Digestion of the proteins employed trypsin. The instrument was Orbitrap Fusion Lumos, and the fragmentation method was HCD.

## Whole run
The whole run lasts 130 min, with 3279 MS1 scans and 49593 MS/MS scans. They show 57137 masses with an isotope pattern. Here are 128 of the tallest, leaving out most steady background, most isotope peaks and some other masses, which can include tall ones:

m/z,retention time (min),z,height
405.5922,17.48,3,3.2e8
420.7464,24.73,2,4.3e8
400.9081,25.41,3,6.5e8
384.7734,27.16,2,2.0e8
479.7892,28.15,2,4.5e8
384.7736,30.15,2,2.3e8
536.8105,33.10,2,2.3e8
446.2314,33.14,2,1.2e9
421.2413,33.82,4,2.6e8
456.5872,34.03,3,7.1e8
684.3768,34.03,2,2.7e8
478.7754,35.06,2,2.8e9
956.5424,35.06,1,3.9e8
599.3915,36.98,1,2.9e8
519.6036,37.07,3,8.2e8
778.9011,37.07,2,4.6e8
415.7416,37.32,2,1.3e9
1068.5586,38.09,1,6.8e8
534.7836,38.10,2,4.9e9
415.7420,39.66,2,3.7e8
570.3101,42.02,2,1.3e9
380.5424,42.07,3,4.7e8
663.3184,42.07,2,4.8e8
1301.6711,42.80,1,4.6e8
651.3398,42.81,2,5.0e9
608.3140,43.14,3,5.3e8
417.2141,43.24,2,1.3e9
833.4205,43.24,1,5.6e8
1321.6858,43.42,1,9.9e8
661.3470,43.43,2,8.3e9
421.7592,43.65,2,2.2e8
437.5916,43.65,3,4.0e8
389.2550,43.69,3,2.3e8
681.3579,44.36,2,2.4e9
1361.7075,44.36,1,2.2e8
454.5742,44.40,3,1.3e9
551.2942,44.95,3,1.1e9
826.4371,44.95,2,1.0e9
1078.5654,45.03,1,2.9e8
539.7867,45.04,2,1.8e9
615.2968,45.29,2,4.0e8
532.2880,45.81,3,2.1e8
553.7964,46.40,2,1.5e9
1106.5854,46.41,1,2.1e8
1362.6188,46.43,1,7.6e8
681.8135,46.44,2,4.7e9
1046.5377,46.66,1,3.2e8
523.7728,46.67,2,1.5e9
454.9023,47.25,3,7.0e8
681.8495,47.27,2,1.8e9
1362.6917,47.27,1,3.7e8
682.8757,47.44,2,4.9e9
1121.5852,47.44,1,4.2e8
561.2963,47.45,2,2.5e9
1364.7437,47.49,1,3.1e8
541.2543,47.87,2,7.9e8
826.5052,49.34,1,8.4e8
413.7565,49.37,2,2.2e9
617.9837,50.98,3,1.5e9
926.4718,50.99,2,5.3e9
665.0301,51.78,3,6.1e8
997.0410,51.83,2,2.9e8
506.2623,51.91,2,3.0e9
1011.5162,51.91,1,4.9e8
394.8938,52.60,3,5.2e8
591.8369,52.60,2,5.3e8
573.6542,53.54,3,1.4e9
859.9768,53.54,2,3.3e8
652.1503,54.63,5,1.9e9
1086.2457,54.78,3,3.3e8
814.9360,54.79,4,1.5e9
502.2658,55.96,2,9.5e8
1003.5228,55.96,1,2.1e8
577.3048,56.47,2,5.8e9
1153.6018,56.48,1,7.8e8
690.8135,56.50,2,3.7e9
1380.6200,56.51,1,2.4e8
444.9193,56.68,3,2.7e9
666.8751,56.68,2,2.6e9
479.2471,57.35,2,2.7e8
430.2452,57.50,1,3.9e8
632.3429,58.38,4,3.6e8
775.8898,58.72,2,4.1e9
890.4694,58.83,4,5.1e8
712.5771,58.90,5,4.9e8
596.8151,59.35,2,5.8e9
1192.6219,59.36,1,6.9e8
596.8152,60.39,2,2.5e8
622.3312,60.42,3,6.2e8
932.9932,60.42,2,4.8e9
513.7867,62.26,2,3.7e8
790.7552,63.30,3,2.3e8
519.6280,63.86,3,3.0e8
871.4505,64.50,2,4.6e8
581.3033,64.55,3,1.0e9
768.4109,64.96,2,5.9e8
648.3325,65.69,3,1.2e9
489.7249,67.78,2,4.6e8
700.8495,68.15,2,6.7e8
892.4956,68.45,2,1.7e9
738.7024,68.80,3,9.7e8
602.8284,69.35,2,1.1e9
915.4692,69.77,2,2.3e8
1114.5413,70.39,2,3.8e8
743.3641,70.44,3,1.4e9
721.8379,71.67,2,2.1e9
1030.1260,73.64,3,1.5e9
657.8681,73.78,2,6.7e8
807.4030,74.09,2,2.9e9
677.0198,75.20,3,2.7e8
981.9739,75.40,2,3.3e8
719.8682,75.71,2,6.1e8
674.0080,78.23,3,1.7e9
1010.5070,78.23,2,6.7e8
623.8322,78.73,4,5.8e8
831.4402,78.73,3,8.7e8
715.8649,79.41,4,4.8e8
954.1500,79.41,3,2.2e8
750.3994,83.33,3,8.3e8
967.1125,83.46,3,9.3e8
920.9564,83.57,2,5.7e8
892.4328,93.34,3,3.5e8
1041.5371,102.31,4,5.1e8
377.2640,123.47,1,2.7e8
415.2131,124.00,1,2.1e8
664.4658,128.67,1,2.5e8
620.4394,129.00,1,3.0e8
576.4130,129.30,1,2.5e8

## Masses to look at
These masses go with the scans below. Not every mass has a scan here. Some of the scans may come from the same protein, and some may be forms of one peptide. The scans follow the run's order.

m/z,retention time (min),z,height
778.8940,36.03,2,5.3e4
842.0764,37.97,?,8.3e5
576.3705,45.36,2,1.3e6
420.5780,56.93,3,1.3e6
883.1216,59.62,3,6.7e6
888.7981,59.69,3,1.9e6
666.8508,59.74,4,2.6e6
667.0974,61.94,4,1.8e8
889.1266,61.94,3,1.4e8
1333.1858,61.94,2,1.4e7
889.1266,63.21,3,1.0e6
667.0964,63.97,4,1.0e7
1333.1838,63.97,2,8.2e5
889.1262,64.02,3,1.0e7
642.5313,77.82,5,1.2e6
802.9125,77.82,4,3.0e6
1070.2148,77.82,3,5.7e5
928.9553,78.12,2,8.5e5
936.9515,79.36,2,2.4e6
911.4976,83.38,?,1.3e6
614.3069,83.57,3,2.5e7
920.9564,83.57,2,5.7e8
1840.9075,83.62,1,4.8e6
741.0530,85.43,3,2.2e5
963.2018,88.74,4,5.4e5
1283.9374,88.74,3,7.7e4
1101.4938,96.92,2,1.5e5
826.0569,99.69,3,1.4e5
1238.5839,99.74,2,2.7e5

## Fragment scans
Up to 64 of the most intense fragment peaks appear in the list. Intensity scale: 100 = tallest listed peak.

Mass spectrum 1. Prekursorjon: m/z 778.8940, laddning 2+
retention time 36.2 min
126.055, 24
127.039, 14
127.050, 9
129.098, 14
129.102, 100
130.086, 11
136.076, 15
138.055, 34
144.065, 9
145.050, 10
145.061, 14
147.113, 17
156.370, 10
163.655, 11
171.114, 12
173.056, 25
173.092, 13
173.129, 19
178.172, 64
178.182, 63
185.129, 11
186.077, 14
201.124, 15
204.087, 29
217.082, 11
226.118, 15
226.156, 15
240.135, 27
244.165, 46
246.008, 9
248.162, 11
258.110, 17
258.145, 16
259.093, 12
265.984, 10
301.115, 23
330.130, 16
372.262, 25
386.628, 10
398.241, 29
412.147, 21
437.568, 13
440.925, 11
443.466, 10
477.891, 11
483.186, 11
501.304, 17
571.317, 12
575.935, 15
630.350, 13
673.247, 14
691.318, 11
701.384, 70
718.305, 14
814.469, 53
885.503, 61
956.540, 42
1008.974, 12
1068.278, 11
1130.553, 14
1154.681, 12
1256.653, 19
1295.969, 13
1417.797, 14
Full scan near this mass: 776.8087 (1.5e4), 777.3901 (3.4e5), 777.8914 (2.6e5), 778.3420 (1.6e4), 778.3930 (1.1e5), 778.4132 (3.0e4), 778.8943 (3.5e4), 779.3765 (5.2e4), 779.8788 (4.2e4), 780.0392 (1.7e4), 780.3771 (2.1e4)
Peptide matches:
- GDENGQAAIAEEKPK (probable)
Labelled peaks: 129.102 is y1-H2O | 130.086 is y1-NH3 | 145.061 is a2 | 147.113 is y1 | 173.056 is b2 | 226.156 is y2-H2O | 244.165 is y2 | 301.115 is internal ENG | 330.130 is internal AEE | 372.262 is y3 | 501.304 is y4 | 571.317 is y11²⁺ | 630.350 is y5 | 701.384 is y6 | 814.469 is y7 | 885.503 is y8 | 956.540 is y9

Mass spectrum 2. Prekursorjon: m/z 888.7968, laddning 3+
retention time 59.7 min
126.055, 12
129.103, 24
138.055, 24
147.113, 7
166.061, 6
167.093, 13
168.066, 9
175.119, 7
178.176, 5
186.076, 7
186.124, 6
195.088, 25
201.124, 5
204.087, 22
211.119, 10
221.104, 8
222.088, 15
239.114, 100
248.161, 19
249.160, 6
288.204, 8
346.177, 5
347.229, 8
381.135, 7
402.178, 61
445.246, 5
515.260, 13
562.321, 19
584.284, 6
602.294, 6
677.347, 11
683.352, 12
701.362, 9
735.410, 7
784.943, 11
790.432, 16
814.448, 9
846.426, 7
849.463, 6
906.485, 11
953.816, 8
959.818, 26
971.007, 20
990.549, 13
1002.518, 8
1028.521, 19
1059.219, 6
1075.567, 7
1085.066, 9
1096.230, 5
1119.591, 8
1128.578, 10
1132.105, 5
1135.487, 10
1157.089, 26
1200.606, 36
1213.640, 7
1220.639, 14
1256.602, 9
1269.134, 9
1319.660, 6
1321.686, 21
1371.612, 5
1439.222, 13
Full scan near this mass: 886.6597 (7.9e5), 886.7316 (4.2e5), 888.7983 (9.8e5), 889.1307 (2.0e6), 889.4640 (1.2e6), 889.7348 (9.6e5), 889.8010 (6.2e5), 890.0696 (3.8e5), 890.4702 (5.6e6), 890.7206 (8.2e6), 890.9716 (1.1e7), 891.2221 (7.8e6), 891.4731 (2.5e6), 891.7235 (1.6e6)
Peptide matches:
- THYISVLTENGKTTETVLDSQVTK (confident)
Labelled peaks: 129.103 is y1-H2O | 147.113 is y1 | 186.124 is internal GK | 201.124 is internal IS | 211.119 is a2 | 221.104 is b2-H2O | 239.114 is b2 | 248.161 is y2 | 347.229 is y3 | 402.178 is b3 | 515.260 is b4 | 562.321 is y5 | 584.284 is b5-H2O | 602.294 is b5 | 677.347 is y6 | 683.352 is b6-H2O | 701.362 is b6 | 790.432 is y7 | 814.448 is b7 | 990.549 is y9 | 1075.567 is y20²⁺ | 1119.591 is y10 | 1132.105 is y21²⁺ | 1200.606 is b22-NH3²⁺ | 1213.640 is y22²⁺ | 1220.639 is y11 | 1321.686 is y12

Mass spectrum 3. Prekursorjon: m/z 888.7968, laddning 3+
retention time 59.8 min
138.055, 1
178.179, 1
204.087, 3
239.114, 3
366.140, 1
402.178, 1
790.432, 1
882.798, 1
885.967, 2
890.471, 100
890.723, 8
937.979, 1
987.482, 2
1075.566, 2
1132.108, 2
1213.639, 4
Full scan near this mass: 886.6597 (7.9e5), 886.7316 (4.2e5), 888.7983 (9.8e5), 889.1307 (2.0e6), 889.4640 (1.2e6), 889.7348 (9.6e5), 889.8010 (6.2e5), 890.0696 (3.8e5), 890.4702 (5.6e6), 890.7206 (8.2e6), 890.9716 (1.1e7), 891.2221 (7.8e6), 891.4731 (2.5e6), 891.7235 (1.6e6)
The same precursor as scan 2 and at about the same time. Shared peaks include scan 2's b2, b3, y7, y20²⁺, y21²⁺ and y22²⁺.
Peptide matches:
- THYISVLTENGKTTETVLDSQVTK (possible)
Labelled peaks: 239.114 is b2 | 402.178 is b3 | 790.432 is y7 | 882.798 is p-H2O³⁺ | 937.979 is b17²⁺ | 1075.566 is y20²⁺ | 1132.108 is y21²⁺ | 1213.639 is y22²⁺

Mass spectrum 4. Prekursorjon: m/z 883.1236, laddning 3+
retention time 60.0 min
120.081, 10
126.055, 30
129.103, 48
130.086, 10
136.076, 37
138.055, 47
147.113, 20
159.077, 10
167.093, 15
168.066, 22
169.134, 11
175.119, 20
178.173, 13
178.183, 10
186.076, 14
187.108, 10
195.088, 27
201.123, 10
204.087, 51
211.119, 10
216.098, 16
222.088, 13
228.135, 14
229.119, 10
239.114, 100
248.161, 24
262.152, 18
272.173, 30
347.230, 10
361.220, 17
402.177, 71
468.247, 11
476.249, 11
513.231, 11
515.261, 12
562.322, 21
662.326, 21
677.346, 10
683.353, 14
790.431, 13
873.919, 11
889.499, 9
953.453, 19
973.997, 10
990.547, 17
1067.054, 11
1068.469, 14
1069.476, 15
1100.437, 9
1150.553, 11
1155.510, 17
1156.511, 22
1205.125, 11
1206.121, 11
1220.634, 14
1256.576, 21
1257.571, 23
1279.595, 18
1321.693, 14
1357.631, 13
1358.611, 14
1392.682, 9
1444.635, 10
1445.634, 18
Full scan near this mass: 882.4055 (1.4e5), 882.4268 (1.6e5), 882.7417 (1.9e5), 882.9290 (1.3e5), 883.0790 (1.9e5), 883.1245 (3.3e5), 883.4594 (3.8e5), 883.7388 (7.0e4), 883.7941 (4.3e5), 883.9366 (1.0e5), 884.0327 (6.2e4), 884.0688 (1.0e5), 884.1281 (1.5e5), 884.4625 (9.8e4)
Against scan 2, this peptide measures about 17.02 Da lighter. Recurring here: that scan's y2, y3, y5, y6, y7, y9, y11 and y12. Moved by the same mass, divided by the ion's charge: that scan's y20²⁺ to 1067.054, y22²⁺ to 1205.125.
Peptide matches:
- THYISVLTEN[-17.0265]GKTTETVLDSQVTK (likely)
Labelled peaks: 129.103 is y1-H2O | 130.086 is y1-NH3 | 136.076 is Imm-Y | 147.113 is y1 | 211.119 is a2 | 239.114 is b2 | 248.161 is y2 | 347.230 is y3 | 402.177 is b3 | 515.261 is b4 | 562.322 is y5 | 677.346 is y6 | 683.353 is b6-H2O | 790.431 is y7 | 889.499 is y8 | 973.997 is y18²⁺ | 990.547 is y9 | 1067.054 is y20²⁺ | 1205.125 is y22²⁺ | 1220.634 is y11 | 1321.693 is y12

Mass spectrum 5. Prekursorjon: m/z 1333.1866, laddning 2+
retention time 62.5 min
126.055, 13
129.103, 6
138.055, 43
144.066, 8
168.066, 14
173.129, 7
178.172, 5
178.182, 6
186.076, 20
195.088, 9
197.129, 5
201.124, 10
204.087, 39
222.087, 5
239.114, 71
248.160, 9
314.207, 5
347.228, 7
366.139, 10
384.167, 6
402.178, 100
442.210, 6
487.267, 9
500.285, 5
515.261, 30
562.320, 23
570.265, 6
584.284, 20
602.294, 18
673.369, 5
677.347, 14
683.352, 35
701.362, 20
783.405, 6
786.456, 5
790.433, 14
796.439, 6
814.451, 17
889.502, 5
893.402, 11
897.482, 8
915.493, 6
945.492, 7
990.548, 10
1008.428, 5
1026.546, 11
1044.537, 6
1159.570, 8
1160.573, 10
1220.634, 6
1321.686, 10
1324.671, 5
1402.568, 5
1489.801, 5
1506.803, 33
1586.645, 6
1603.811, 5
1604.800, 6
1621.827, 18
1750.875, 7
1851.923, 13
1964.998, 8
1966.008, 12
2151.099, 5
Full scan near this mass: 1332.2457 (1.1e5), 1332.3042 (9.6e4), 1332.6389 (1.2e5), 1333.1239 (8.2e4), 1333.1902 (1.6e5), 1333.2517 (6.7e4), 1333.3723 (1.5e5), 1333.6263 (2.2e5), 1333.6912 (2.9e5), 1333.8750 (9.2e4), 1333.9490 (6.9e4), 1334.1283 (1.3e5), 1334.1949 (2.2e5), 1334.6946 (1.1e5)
Against scan 2, this peptide measures about 0.99 Da heavier. The peaks in common include that scan's y2, y3, y5, y6, y7, y9, y11 and y12.
Peptide matches:
- THYISVLTEN[+0.9840]GKTTETVLDSQVTK (confident)
Labelled peaks: 129.103 is y1-H2O | 173.129 is internal IS-CO | 201.124 is internal IS | 239.114 is b2 | 248.160 is y2 | 314.207 is internal VLT | 347.228 is y3 | 384.167 is b3-H2O | 402.178 is b3 | 487.267 is a4 | 515.261 is b4 | 562.320 is y5 | 584.284 is b5-H2O | 602.294 is b5 | 673.369 is a6 | 677.347 is y6 | 683.352 is b6-H2O | 701.362 is b6 | 786.456 is a7 | 790.433 is y7 | 796.439 is b7-H2O | 814.451 is b7 | 889.502 is y8 | 897.482 is b8-H2O | 915.493 is b8 | 990.548 is y9 | 1044.537 is b9 | 1159.570 is b10 | 1160.573 is b10 isotope | 1220.634 is y11 | 1321.686 is y12 | 1324.671 is p-NH3²⁺ | 1506.803 is y14 | 1603.811 is y15-H2O | 1604.800 is y15-NH3 | 1621.827 is y15 | 1750.875 is y16 | 1851.923 is y17 | 1964.998 is y18 | 1966.008 is y18 isotope | 2151.099 is y20

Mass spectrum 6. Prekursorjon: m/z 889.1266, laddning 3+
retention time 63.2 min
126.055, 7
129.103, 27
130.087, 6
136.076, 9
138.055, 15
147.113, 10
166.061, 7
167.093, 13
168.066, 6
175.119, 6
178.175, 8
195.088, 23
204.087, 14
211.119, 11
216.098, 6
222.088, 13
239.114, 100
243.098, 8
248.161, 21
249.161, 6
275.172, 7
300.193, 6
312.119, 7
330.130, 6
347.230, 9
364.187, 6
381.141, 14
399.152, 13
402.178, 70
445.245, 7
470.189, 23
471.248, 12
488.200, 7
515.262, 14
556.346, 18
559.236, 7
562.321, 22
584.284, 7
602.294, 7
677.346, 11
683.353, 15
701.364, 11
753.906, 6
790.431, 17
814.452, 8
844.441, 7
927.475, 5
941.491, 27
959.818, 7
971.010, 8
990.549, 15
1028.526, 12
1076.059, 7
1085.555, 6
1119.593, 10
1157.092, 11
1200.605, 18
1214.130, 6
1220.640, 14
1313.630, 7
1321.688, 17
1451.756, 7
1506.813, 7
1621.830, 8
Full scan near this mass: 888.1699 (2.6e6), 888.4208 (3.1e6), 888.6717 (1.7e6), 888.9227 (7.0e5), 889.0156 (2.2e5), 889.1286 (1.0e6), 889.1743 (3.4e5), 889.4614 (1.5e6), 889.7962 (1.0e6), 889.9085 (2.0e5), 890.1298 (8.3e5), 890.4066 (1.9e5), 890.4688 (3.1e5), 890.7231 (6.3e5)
Same neutral mass as scan 5, at another charge. Shared peaks include scan 5's y5, y6, y7, y9, y11, y12, y14 and y15.
Peptide matches:
- THYISVLTEN[+0.9840]GKTTETVLDSQVTK (confident)
Labelled peaks: 129.103 is y1-H2O | 130.087 is y1-NH3 | 136.076 is Imm-Y | 147.113 is y1 | 211.119 is a2 | 216.098 is internal SQ | 239.114 is b2 | 248.161 is y2 | 300.193 is internal ISV | 347.230 is y3 | 364.187 is internal YIS | 402.178 is b3 | 515.262 is b4 | 562.321 is y5 | 584.284 is b5-H2O | 602.294 is b5 | 677.346 is y6 | 683.353 is b6-H2O | 701.364 is b6 | 753.906 is y14²⁺ | 790.431 is y7 | 814.452 is b7 | 990.549 is y9 | 1076.059 is y20²⁺ | 1119.593 is y10 | 1200.605 is b22-H2O²⁺ | 1214.130 is y22²⁺ | 1220.640 is y11 | 1321.688 is y12 | 1506.813 is y14 | 1621.830 is y15

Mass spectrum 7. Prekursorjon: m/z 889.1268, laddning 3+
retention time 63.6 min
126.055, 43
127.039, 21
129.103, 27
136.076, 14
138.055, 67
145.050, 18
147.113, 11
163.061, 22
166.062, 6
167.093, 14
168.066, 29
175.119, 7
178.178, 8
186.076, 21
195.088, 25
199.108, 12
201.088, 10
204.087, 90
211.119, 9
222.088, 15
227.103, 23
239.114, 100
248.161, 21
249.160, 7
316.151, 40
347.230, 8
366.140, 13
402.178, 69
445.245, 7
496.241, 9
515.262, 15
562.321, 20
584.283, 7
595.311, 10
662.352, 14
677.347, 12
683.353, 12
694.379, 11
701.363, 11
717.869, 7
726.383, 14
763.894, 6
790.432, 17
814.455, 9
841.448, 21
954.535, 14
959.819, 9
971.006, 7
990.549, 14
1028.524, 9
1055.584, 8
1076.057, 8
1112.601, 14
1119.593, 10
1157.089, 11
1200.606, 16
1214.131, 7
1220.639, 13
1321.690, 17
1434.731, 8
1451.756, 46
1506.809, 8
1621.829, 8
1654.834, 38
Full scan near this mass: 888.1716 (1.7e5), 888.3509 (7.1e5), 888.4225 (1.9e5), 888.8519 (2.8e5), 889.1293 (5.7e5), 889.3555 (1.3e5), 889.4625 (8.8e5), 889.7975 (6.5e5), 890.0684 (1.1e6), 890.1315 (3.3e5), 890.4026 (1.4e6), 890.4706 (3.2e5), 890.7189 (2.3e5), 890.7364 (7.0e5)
The same neutral mass as scan 5, at another charge. Shared peaks include scan 5's y5, y6, y7, y9, y11, y12, y14 and y15.
Peptide matches:
- THYISVLTEN[+0.9840]GKTTETVLDSQVTK (confident)
Labelled peaks: 129.103 is y1-H2O | 136.076 is Imm-Y | 147.113 is y1 | 211.119 is a2 | 239.114 is b2 | 248.161 is y2 | 316.151 is internal LDS | 347.230 is y3 | 402.178 is b3 | 515.262 is b4 | 562.321 is y5 | 584.283 is b5-H2O | 677.347 is y6 | 683.353 is b6-H2O | 701.363 is b6 | 790.432 is y7 | 814.455 is b7 | 990.549 is y9 | 1076.057 is y20²⁺ | 1119.593 is y10 | 1200.606 is b22-H2O²⁺ | 1214.131 is y22²⁺ | 1220.639 is y11 | 1321.690 is y12 | 1506.809 is y14 | 1621.829 is y15

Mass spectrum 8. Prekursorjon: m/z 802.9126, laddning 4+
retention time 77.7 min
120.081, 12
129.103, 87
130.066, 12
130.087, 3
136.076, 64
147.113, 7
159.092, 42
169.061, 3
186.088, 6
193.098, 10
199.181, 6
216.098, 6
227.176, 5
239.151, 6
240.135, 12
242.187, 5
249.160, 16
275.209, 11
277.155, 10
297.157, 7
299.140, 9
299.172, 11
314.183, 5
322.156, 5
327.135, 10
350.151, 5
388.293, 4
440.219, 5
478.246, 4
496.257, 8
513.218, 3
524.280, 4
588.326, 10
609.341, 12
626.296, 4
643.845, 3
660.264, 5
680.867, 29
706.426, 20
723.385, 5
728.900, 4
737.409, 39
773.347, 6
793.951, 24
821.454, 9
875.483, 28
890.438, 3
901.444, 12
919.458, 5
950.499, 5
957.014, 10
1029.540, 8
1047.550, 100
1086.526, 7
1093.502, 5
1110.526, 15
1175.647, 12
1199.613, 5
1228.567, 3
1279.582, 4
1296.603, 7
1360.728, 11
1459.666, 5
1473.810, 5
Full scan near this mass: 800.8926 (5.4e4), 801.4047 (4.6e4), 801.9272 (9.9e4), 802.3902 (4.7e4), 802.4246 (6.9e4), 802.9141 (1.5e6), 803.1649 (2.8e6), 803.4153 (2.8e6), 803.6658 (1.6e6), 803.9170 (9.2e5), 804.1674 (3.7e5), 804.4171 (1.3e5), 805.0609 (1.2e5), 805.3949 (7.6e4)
Peptide matches:
- GYKFLNTNGDWYYILGQKPEDGGGFLKK (confident)
Labelled peaks: 120.081 is Imm-F | 129.103 is y1-H2O | 130.087 is y1-NH3 | 136.076 is Imm-Y | 147.113 is y1 | 159.092 is Imm-W | 186.088 is internal GQ | 193.098 is a2 | 199.181 is internal IL-CO | 216.098 is internal NT | 227.176 is internal IL | 242.187 is internal LK | 249.160 is internal YI-CO | 275.209 is y2 | 277.155 is internal YI | 299.140 is internal YY-CO | 299.172 is internal LGQ | 314.183 is internal GQK | 322.156 is internal WY-CO | 327.135 is internal YY | 350.151 is internal WY | 388.293 is y3 | 440.219 is internal YYI | 478.246 is b4-H2O | 496.257 is b4 | 513.218 is internal WYY | 524.280 is y10²⁺ | 588.326 is y11²⁺ | 609.341 is b5 | 626.296 is internal WYYI | 643.845 is y12-NH3²⁺ | 680.867 is y13²⁺ | 706.426 is y7 | 723.385 is b6 | 728.900 is y14-NH3²⁺ | 737.409 is y14²⁺ | 793.951 is y15²⁺ | 821.454 is y8 | 875.483 is y16²⁺ | 950.499 is y9 | 957.014 is y17²⁺ | 1029.540 is y10-H2O | 1047.550 is y10 | 1093.502 is b10-NH3 | 1110.526 is b10 | 1175.647 is y11 | 1279.582 is b11-NH3 | 1296.603 is b11 | 1360.728 is y13 | 1459.666 is b12 | 1473.810 is y14

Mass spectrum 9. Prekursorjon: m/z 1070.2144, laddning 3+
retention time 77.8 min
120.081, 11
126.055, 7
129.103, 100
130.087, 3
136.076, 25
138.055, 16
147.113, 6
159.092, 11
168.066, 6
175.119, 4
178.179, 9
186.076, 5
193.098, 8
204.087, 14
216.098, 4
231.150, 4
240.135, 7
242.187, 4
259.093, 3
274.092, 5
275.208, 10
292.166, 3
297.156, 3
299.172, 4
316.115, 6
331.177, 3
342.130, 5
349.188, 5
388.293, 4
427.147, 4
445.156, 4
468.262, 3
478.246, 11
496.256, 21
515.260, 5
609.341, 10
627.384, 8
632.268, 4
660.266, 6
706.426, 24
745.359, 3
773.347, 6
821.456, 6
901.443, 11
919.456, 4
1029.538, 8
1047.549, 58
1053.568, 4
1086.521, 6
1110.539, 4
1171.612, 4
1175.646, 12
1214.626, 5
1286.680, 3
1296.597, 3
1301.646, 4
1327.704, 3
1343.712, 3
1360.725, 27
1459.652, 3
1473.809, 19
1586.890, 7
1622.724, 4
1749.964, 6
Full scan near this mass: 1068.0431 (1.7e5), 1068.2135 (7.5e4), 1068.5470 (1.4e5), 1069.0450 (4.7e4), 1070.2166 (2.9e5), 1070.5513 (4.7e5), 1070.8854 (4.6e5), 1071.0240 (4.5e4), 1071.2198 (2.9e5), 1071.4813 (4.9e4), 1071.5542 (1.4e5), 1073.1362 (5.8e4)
Same neutral mass as scan 8, in a different charge state and at about the same time. The peaks in common include that scan's y2, y3, y7, y8, y10, y11, y13 and y14.
Peptide matches:
- GYKFLNTNGDWYYILGQKPEDGGGFLKK (confident)
Labelled peaks: 120.081 is Imm-F | 129.103 is y1-H2O | 130.087 is y1-NH3 | 136.076 is Imm-Y | 147.113 is y1 | 159.092 is Imm-W | 193.098 is a2 | 216.098 is internal NT | 242.187 is internal LK | 275.208 is y2 | 292.166 is internal YK | 299.172 is internal LGQ | 331.177 is b3-H2O | 342.130 is internal PED | 349.188 is b3 | 388.293 is y3 | 468.262 is a4 | 478.246 is b4-H2O | 496.256 is b4 | 609.341 is b5 | 706.426 is y7 | 821.456 is y8 | 1029.538 is y10-H2O | 1047.549 is y10 | 1175.646 is y11 | 1286.680 is y12-NH3 | 1296.597 is b11 | 1360.725 is y13 | 1473.809 is y14 | 1586.890 is y15 | 1622.724 is b13 | 1749.964 is y16

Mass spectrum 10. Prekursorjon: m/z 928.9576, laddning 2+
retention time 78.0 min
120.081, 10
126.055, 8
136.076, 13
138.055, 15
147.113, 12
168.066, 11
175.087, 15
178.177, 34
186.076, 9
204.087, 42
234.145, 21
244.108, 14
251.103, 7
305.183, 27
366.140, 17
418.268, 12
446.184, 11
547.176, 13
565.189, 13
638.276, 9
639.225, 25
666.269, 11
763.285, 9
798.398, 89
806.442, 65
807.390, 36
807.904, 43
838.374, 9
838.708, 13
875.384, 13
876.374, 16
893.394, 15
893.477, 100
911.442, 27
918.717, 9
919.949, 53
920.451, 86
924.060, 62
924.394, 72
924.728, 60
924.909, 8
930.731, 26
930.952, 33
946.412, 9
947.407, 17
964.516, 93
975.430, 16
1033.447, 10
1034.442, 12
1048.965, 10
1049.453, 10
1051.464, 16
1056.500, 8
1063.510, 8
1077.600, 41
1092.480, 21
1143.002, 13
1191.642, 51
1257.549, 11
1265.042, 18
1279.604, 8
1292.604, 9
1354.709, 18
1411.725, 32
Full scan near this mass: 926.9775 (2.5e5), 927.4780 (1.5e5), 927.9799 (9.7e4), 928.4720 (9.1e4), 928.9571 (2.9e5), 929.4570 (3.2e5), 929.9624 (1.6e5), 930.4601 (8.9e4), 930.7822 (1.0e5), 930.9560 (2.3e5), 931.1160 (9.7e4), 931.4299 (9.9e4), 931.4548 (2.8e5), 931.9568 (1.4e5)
Peptide matches:
- GWW[+15.9949]GYNLASPQYLASK (probable)
Labelled peaks: 136.076 is Imm-Y | 147.113 is y1 | 234.145 is y2 | 244.108 is b2 | 305.183 is y3 | 418.268 is y4 | 446.184 is b3 | 638.276 is a5 | 666.269 is b5 | 763.285 is b6-NH3 | 798.398 is y14-H2O²⁺ | 806.442 is y7 | 875.384 is b7-H2O | 876.374 is b7-NH3 | 893.394 is b7 | 893.477 is y8 | 919.949 is p-H2O²⁺ | 920.451 is p-NH3²⁺ | 946.412 is b8-H2O | 947.407 is b8-NH3 | 964.516 is y9 | 1033.447 is b9-H2O | 1034.442 is b9-NH3 | 1051.464 is b9 | 1077.600 is y10 | 1191.642 is y11 | 1354.709 is y12 | 1411.725 is y13

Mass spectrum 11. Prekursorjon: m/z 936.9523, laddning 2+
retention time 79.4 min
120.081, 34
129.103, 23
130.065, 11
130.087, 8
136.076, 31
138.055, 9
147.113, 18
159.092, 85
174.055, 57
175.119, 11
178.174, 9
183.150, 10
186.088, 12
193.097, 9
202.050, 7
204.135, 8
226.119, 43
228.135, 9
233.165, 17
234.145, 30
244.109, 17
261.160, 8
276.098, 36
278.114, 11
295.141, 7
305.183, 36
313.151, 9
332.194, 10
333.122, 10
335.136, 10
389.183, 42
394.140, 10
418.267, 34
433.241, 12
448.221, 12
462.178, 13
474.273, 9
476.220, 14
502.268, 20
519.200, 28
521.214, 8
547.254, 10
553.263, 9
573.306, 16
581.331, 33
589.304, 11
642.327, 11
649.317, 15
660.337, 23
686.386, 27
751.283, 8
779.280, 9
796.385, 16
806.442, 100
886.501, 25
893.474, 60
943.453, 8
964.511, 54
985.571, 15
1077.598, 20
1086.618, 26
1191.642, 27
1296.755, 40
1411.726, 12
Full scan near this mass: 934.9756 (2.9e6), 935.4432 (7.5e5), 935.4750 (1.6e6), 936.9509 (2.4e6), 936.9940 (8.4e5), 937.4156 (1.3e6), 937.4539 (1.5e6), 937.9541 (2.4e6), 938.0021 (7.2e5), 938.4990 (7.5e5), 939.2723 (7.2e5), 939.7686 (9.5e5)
Relative to scan 10, the neutral mass is about 15.99 Da heavier. Recurring here: that scan's y3, y4, y7, y8, y9, y10, y11 and y13. Shifted by that mass: scan 10's b3 to 462.178.
Peptide matches:
- GW[+31.9898]WGYNLASPQYLASK (possible)
- GWW[+31.9898]GYNLASPQYLASK (unlikely)
The doubt is over which residue is modified.
Labelled peaks for the leading candidate: 129.103 is y1-H2O | 130.087 is y1-NH3 | 136.076 is Imm-Y | 147.113 is y1 | 159.092 is Imm-W | 226.119 is internal PQ | 228.135 is internal NL | 234.145 is y2 | 244.109 is internal WG | 276.098 is b2 | 278.114 is internal YN | 295.141 is internal SPQ-H2O | 305.183 is y3 | 313.151 is internal SPQ | 335.136 is internal GYN | 389.183 is internal PQY | 418.267 is y4 | 448.221 is internal GYNL | 462.178 is b3 | 502.268 is internal PQYL | 519.200 is b4 | 521.214 is internal WGYN | 573.306 is internal PQYLA | 581.331 is y5 | 660.337 is internal PQYLAS | 779.280 is b6-NH3 | 806.442 is y7 | 893.474 is y8 | 964.511 is y9 | 1077.598 is y10 | 1191.642 is y11 | 1411.726 is y13

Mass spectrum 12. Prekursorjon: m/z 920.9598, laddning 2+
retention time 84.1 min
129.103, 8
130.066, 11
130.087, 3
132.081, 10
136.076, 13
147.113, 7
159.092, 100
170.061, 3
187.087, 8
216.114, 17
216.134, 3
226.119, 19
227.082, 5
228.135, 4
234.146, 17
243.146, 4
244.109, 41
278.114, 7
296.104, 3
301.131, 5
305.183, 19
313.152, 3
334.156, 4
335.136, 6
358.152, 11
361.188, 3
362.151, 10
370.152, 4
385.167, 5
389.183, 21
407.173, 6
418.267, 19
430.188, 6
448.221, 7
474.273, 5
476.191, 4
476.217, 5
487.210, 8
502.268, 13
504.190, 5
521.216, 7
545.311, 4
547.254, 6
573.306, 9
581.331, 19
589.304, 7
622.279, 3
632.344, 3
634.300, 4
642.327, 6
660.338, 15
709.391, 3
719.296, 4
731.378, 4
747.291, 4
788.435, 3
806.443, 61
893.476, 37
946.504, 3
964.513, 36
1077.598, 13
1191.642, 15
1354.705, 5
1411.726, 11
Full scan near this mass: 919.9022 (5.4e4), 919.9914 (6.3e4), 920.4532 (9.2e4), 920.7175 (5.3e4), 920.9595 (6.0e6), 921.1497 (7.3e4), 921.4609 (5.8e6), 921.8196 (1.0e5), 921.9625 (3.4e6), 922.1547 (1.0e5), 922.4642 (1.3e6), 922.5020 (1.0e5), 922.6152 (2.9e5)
Compared with scan 10, the neutral mass is about 16.00 Da lighter. Recurring here: that scan's y4, y7, y8, y9, y10, y11, y12 and y13. Shifted by that mass: scan 10's b3 to 430.188.
Peptide matches:
- GWWGYNLASPQYLASK (confident)
Labelled peaks: 129.103 is y1-H2O | 130.087 is y1-NH3 | 136.076 is Imm-Y | 147.113 is y1 | 159.092 is Imm-W | 216.114 is a2 | 216.134 is y2-H2O | 226.119 is internal PQ | 228.135 is internal NL | 234.146 is y2 | 244.109 is b2 | 278.114 is internal YN | 305.183 is y3 | 313.152 is internal SPQ | 335.136 is internal GYN | 389.183 is internal PQY | 407.173 is internal WGY | 418.267 is y4 | 430.188 is b3 | 448.221 is internal GYNL | 476.217 is internal SPQY | 487.210 is b4 | 502.268 is internal PQYL | 521.216 is internal WGYN | 573.306 is internal PQYLA | 581.331 is y5 | 660.338 is internal PQYLAS | 709.391 is y6 | 747.291 is b6-NH3 | 788.435 is y7-H2O | 806.443 is y7 | 893.476 is y8 | 946.504 is y9-H2O | 964.513 is y9 | 1077.598 is y10 | 1191.642 is y11 | 1354.705 is y12 | 1411.726 is y13

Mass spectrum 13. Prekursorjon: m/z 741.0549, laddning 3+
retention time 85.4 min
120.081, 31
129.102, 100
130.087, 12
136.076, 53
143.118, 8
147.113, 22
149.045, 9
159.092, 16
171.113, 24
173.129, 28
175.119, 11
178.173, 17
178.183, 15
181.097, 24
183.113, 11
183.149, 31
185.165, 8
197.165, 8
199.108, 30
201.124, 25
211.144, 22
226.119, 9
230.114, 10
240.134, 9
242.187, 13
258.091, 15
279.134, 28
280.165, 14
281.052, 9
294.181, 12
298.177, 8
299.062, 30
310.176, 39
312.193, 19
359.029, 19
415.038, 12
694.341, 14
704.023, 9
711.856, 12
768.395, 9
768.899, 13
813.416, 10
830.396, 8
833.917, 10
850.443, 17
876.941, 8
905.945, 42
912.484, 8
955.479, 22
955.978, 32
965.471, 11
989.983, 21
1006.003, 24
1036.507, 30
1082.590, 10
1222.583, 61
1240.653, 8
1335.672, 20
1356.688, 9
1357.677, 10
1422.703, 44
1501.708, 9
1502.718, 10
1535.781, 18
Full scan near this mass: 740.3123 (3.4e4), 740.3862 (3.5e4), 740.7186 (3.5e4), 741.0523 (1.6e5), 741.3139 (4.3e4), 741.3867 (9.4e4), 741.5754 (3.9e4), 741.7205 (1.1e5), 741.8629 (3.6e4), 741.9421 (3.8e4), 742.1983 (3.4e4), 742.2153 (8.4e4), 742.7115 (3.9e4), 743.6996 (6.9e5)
Peptide matches:
- LPTVGSMLSIWADRPSAEYK (confident)
Labelled peaks: 129.102 is y1-H2O | 130.087 is y1-NH3 | 136.076 is Imm-Y | 147.113 is y1 | 159.092 is Imm-W | 171.113 is internal PT-CO | 173.129 is internal TV-CO | 181.097 is internal PT-H2O | 183.113 is internal TV-H2O | 183.149 is a2 | 199.108 is internal PT | 201.124 is internal TV | 211.144 is b2 | 280.165 is internal PTV-H2O | 294.181 is b3-H2O | 298.177 is internal PTV | 310.176 is y2 | 312.193 is b3 | 694.341 is y6 | 711.856 is y12²⁺ | 768.395 is y13²⁺ | 768.899 is y13²⁺ isotope | 833.917 is y14²⁺ | 850.443 is y7 | 905.945 is y16²⁺ | 955.479 is y17²⁺ | 955.978 is y17²⁺ isotope | 965.471 is y8 | 1006.003 is y18²⁺ | 1036.507 is y9 | 1222.583 is y10 | 1335.672 is y11 | 1422.703 is y12 | 1535.781 is y13

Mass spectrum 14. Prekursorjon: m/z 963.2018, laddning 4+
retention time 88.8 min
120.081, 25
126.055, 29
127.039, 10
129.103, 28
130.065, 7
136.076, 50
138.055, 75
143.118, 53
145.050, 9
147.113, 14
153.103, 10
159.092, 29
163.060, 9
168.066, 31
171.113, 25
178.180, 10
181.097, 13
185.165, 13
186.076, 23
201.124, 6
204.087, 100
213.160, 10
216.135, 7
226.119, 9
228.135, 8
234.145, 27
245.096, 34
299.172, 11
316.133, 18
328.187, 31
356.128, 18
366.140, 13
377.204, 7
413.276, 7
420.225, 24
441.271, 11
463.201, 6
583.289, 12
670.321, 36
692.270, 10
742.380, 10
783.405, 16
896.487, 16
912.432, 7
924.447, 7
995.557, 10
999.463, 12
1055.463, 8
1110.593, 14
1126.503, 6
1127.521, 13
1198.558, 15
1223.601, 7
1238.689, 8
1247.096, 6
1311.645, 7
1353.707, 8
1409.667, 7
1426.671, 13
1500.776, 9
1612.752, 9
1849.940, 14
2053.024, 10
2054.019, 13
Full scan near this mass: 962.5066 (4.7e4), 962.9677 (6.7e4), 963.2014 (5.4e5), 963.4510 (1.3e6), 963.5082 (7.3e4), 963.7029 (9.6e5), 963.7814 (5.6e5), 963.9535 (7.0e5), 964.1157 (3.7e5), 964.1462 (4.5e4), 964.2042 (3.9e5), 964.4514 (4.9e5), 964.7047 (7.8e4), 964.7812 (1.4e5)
Peptide matches:
- GLQPM[+15.9949]AFNDGFYYEDKDDVQFDKDVLISYWSK (probable)
Labelled peaks: 120.081 is Imm-F | 129.103 is y1-H2O | 136.076 is Imm-Y | 143.118 is a2 | 147.113 is y1 | 153.103 is b2-H2O | 159.092 is Imm-W | 171.113 is b2 | 216.135 is y2-H2O | 234.145 is y2 | 299.172 is b3 | 316.133 is internal PM[+15.9949]A | 328.187 is internal DVL | 413.276 is internal VLIS | 420.225 is y3 | 441.271 is internal DVLI | 463.201 is internal PM[+15.9949]AF | 583.289 is y4 | 670.321 is y5 | 692.270 is internal PM[+15.9949]AFND | 742.380 is y12-NH3²⁺ | 783.405 is y6 | 896.487 is y7 | 995.557 is y8 | 1110.593 is y9 | 1238.689 is y10 | 1247.096 is y20²⁺ | 1353.707 is y11 | 1500.776 is y12

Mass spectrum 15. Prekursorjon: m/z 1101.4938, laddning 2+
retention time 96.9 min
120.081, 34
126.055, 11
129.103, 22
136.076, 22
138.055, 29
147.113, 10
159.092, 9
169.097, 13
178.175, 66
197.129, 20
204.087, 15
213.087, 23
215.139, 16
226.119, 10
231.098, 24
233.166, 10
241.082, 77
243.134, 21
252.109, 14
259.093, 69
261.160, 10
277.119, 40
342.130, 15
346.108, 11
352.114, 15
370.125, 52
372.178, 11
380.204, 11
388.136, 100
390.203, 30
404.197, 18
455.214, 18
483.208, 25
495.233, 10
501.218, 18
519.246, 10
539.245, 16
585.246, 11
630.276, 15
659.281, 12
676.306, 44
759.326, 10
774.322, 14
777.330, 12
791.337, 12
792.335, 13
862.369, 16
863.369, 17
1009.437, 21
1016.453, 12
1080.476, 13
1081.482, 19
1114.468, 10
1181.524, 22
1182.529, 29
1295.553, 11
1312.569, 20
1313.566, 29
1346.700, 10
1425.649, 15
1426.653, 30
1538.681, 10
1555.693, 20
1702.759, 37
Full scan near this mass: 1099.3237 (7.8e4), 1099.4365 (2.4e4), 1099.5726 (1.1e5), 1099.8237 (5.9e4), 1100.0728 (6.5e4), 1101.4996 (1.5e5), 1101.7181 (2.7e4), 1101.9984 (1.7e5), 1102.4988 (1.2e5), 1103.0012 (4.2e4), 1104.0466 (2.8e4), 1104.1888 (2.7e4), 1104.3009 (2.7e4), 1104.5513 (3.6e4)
Peptide matches:
- EEEIFELMTAFADHNKDY (confident)
Labelled peaks: 120.081 is Imm-F | 136.076 is Imm-Y | 215.139 is internal EI-CO | 231.098 is a2 | 233.166 is internal IF-CO | 241.082 is b2-H2O | 243.134 is internal EI | 252.109 is internal HN | 259.093 is b2 | 261.160 is internal IF | 277.119 is internal FE | 370.125 is b3-H2O | 372.178 is internal EEI | 380.204 is internal HNK | 388.136 is b3 | 390.203 is internal EIF | 483.208 is b4-H2O | 495.233 is internal DHNK | 501.218 is b4 | 519.246 is internal EEIF | 539.245 is y4 | 630.276 is b5-H2O | 659.281 is y5-NH3 | 676.306 is y5 | 759.326 is b6-H2O | 777.330 is b6 | 791.337 is y6 | 862.369 is y7 | 863.369 is y7 isotope | 1009.437 is y8 | 1080.476 is y9 | 1181.524 is y10 | 1182.529 is y10 isotope | 1312.569 is y11 | 1313.566 is y11 isotope | 1425.649 is y12

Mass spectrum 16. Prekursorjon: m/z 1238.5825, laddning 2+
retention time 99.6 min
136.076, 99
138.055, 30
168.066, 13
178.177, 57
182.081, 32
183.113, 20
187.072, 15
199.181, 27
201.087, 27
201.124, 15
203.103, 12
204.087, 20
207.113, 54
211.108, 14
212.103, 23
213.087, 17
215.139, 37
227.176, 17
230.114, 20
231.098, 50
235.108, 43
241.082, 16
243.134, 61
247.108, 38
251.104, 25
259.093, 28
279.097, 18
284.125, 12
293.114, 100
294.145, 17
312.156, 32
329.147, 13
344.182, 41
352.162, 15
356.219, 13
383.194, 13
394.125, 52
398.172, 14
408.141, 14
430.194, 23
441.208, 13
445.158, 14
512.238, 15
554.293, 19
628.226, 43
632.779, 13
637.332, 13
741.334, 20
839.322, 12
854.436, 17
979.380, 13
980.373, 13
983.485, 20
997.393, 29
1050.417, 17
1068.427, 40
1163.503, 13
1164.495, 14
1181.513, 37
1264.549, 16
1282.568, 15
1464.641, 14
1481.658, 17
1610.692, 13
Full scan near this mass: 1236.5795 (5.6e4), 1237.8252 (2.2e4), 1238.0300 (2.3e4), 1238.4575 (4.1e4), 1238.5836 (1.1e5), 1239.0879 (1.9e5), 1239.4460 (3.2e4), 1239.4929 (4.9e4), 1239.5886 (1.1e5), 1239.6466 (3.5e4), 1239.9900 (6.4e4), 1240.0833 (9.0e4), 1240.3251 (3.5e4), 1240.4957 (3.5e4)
Peptide matches:
- AYYDDPNGTALTQAEVTELIEY (confident)
Labelled peaks: 136.076 is Imm-Y | 182.081 is y1 | 207.113 is a2 | 212.103 is internal GTA-H2O | 230.114 is internal GTA | 235.108 is b2 | 293.114 is y2-H2O | 329.147 is internal QAE | 344.182 is internal TEL | 356.219 is internal ELI | 394.125 is internal YDD | 398.172 is b3 | 430.194 is internal TQAE | 441.208 is internal PNGTA | 554.293 is internal PNGTAL | 628.226 is b5 | 839.322 is b7 | 979.380 is b9-H2O | 980.373 is b9-NH3 | 997.393 is b9 | 1050.417 is b10-H2O | 1068.427 is b10 | 1163.503 is b11-H2O | 1164.495 is b11-NH3 | 1181.513 is b11 | 1264.549 is b12-H2O | 1282.568 is b12 | 1464.641 is b14-NH3 | 1481.658 is b14 | 1610.692 is b15

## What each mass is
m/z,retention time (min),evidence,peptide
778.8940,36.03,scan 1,GDENGQAAIAEEKPK
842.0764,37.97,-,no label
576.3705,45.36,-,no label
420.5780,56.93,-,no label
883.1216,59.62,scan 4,THYISVLTEN[-17.0265]GKTTETVLDSQVTK (uncertain)
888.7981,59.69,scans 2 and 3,THYISVLTENGKTTETVLDSQVTK
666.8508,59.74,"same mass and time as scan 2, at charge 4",THYISVLTENGKTTETVLDSQVTK
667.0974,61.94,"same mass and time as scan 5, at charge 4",THYISVLTEN[+0.9840]GKTTETVLDSQVTK
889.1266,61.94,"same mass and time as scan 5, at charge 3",THYISVLTEN[+0.9840]GKTTETVLDSQVTK
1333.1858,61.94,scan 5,THYISVLTEN[+0.9840]GKTTETVLDSQVTK
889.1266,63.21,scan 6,THYISVLTEN[+0.9840]GKTTETVLDSQVTK
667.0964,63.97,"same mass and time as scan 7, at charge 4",THYISVLTEN[+0.9840]GKTTETVLDSQVTK
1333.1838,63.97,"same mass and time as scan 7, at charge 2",THYISVLTEN[+0.9840]GKTTETVLDSQVTK
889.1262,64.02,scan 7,THYISVLTEN[+0.9840]GKTTETVLDSQVTK
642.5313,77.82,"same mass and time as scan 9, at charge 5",GYKFLNTNGDWYYILGQKPEDGGGFLKK
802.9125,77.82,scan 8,GYKFLNTNGDWYYILGQKPEDGGGFLKK
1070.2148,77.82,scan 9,GYKFLNTNGDWYYILGQKPEDGGGFLKK
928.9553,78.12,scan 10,GWW[+15.9949]GYNLASPQYLASK
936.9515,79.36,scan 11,GW[+31.9898]WGYNLASPQYLASK (site uncertain)
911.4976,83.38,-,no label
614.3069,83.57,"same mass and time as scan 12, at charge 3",GWWGYNLASPQYLASK
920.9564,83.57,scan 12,GWWGYNLASPQYLASK
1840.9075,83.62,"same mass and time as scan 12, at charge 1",GWWGYNLASPQYLASK
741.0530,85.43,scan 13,LPTVGSMLSIWADRPSAEYK
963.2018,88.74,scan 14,GLQPM[+15.9949]AFNDGFYYEDKDDVQFDKDVLISYWSK
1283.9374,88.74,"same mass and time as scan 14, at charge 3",GLQPM[+15.9949]AFNDGFYYEDKDDVQFDKDVLISYWSK
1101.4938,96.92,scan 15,EEEIFELMTAFADHNKDY
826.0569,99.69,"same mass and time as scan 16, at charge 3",AYYDDPNGTALTQAEVTELIEY
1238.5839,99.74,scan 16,AYYDDPNGTALTQAEVTELIEY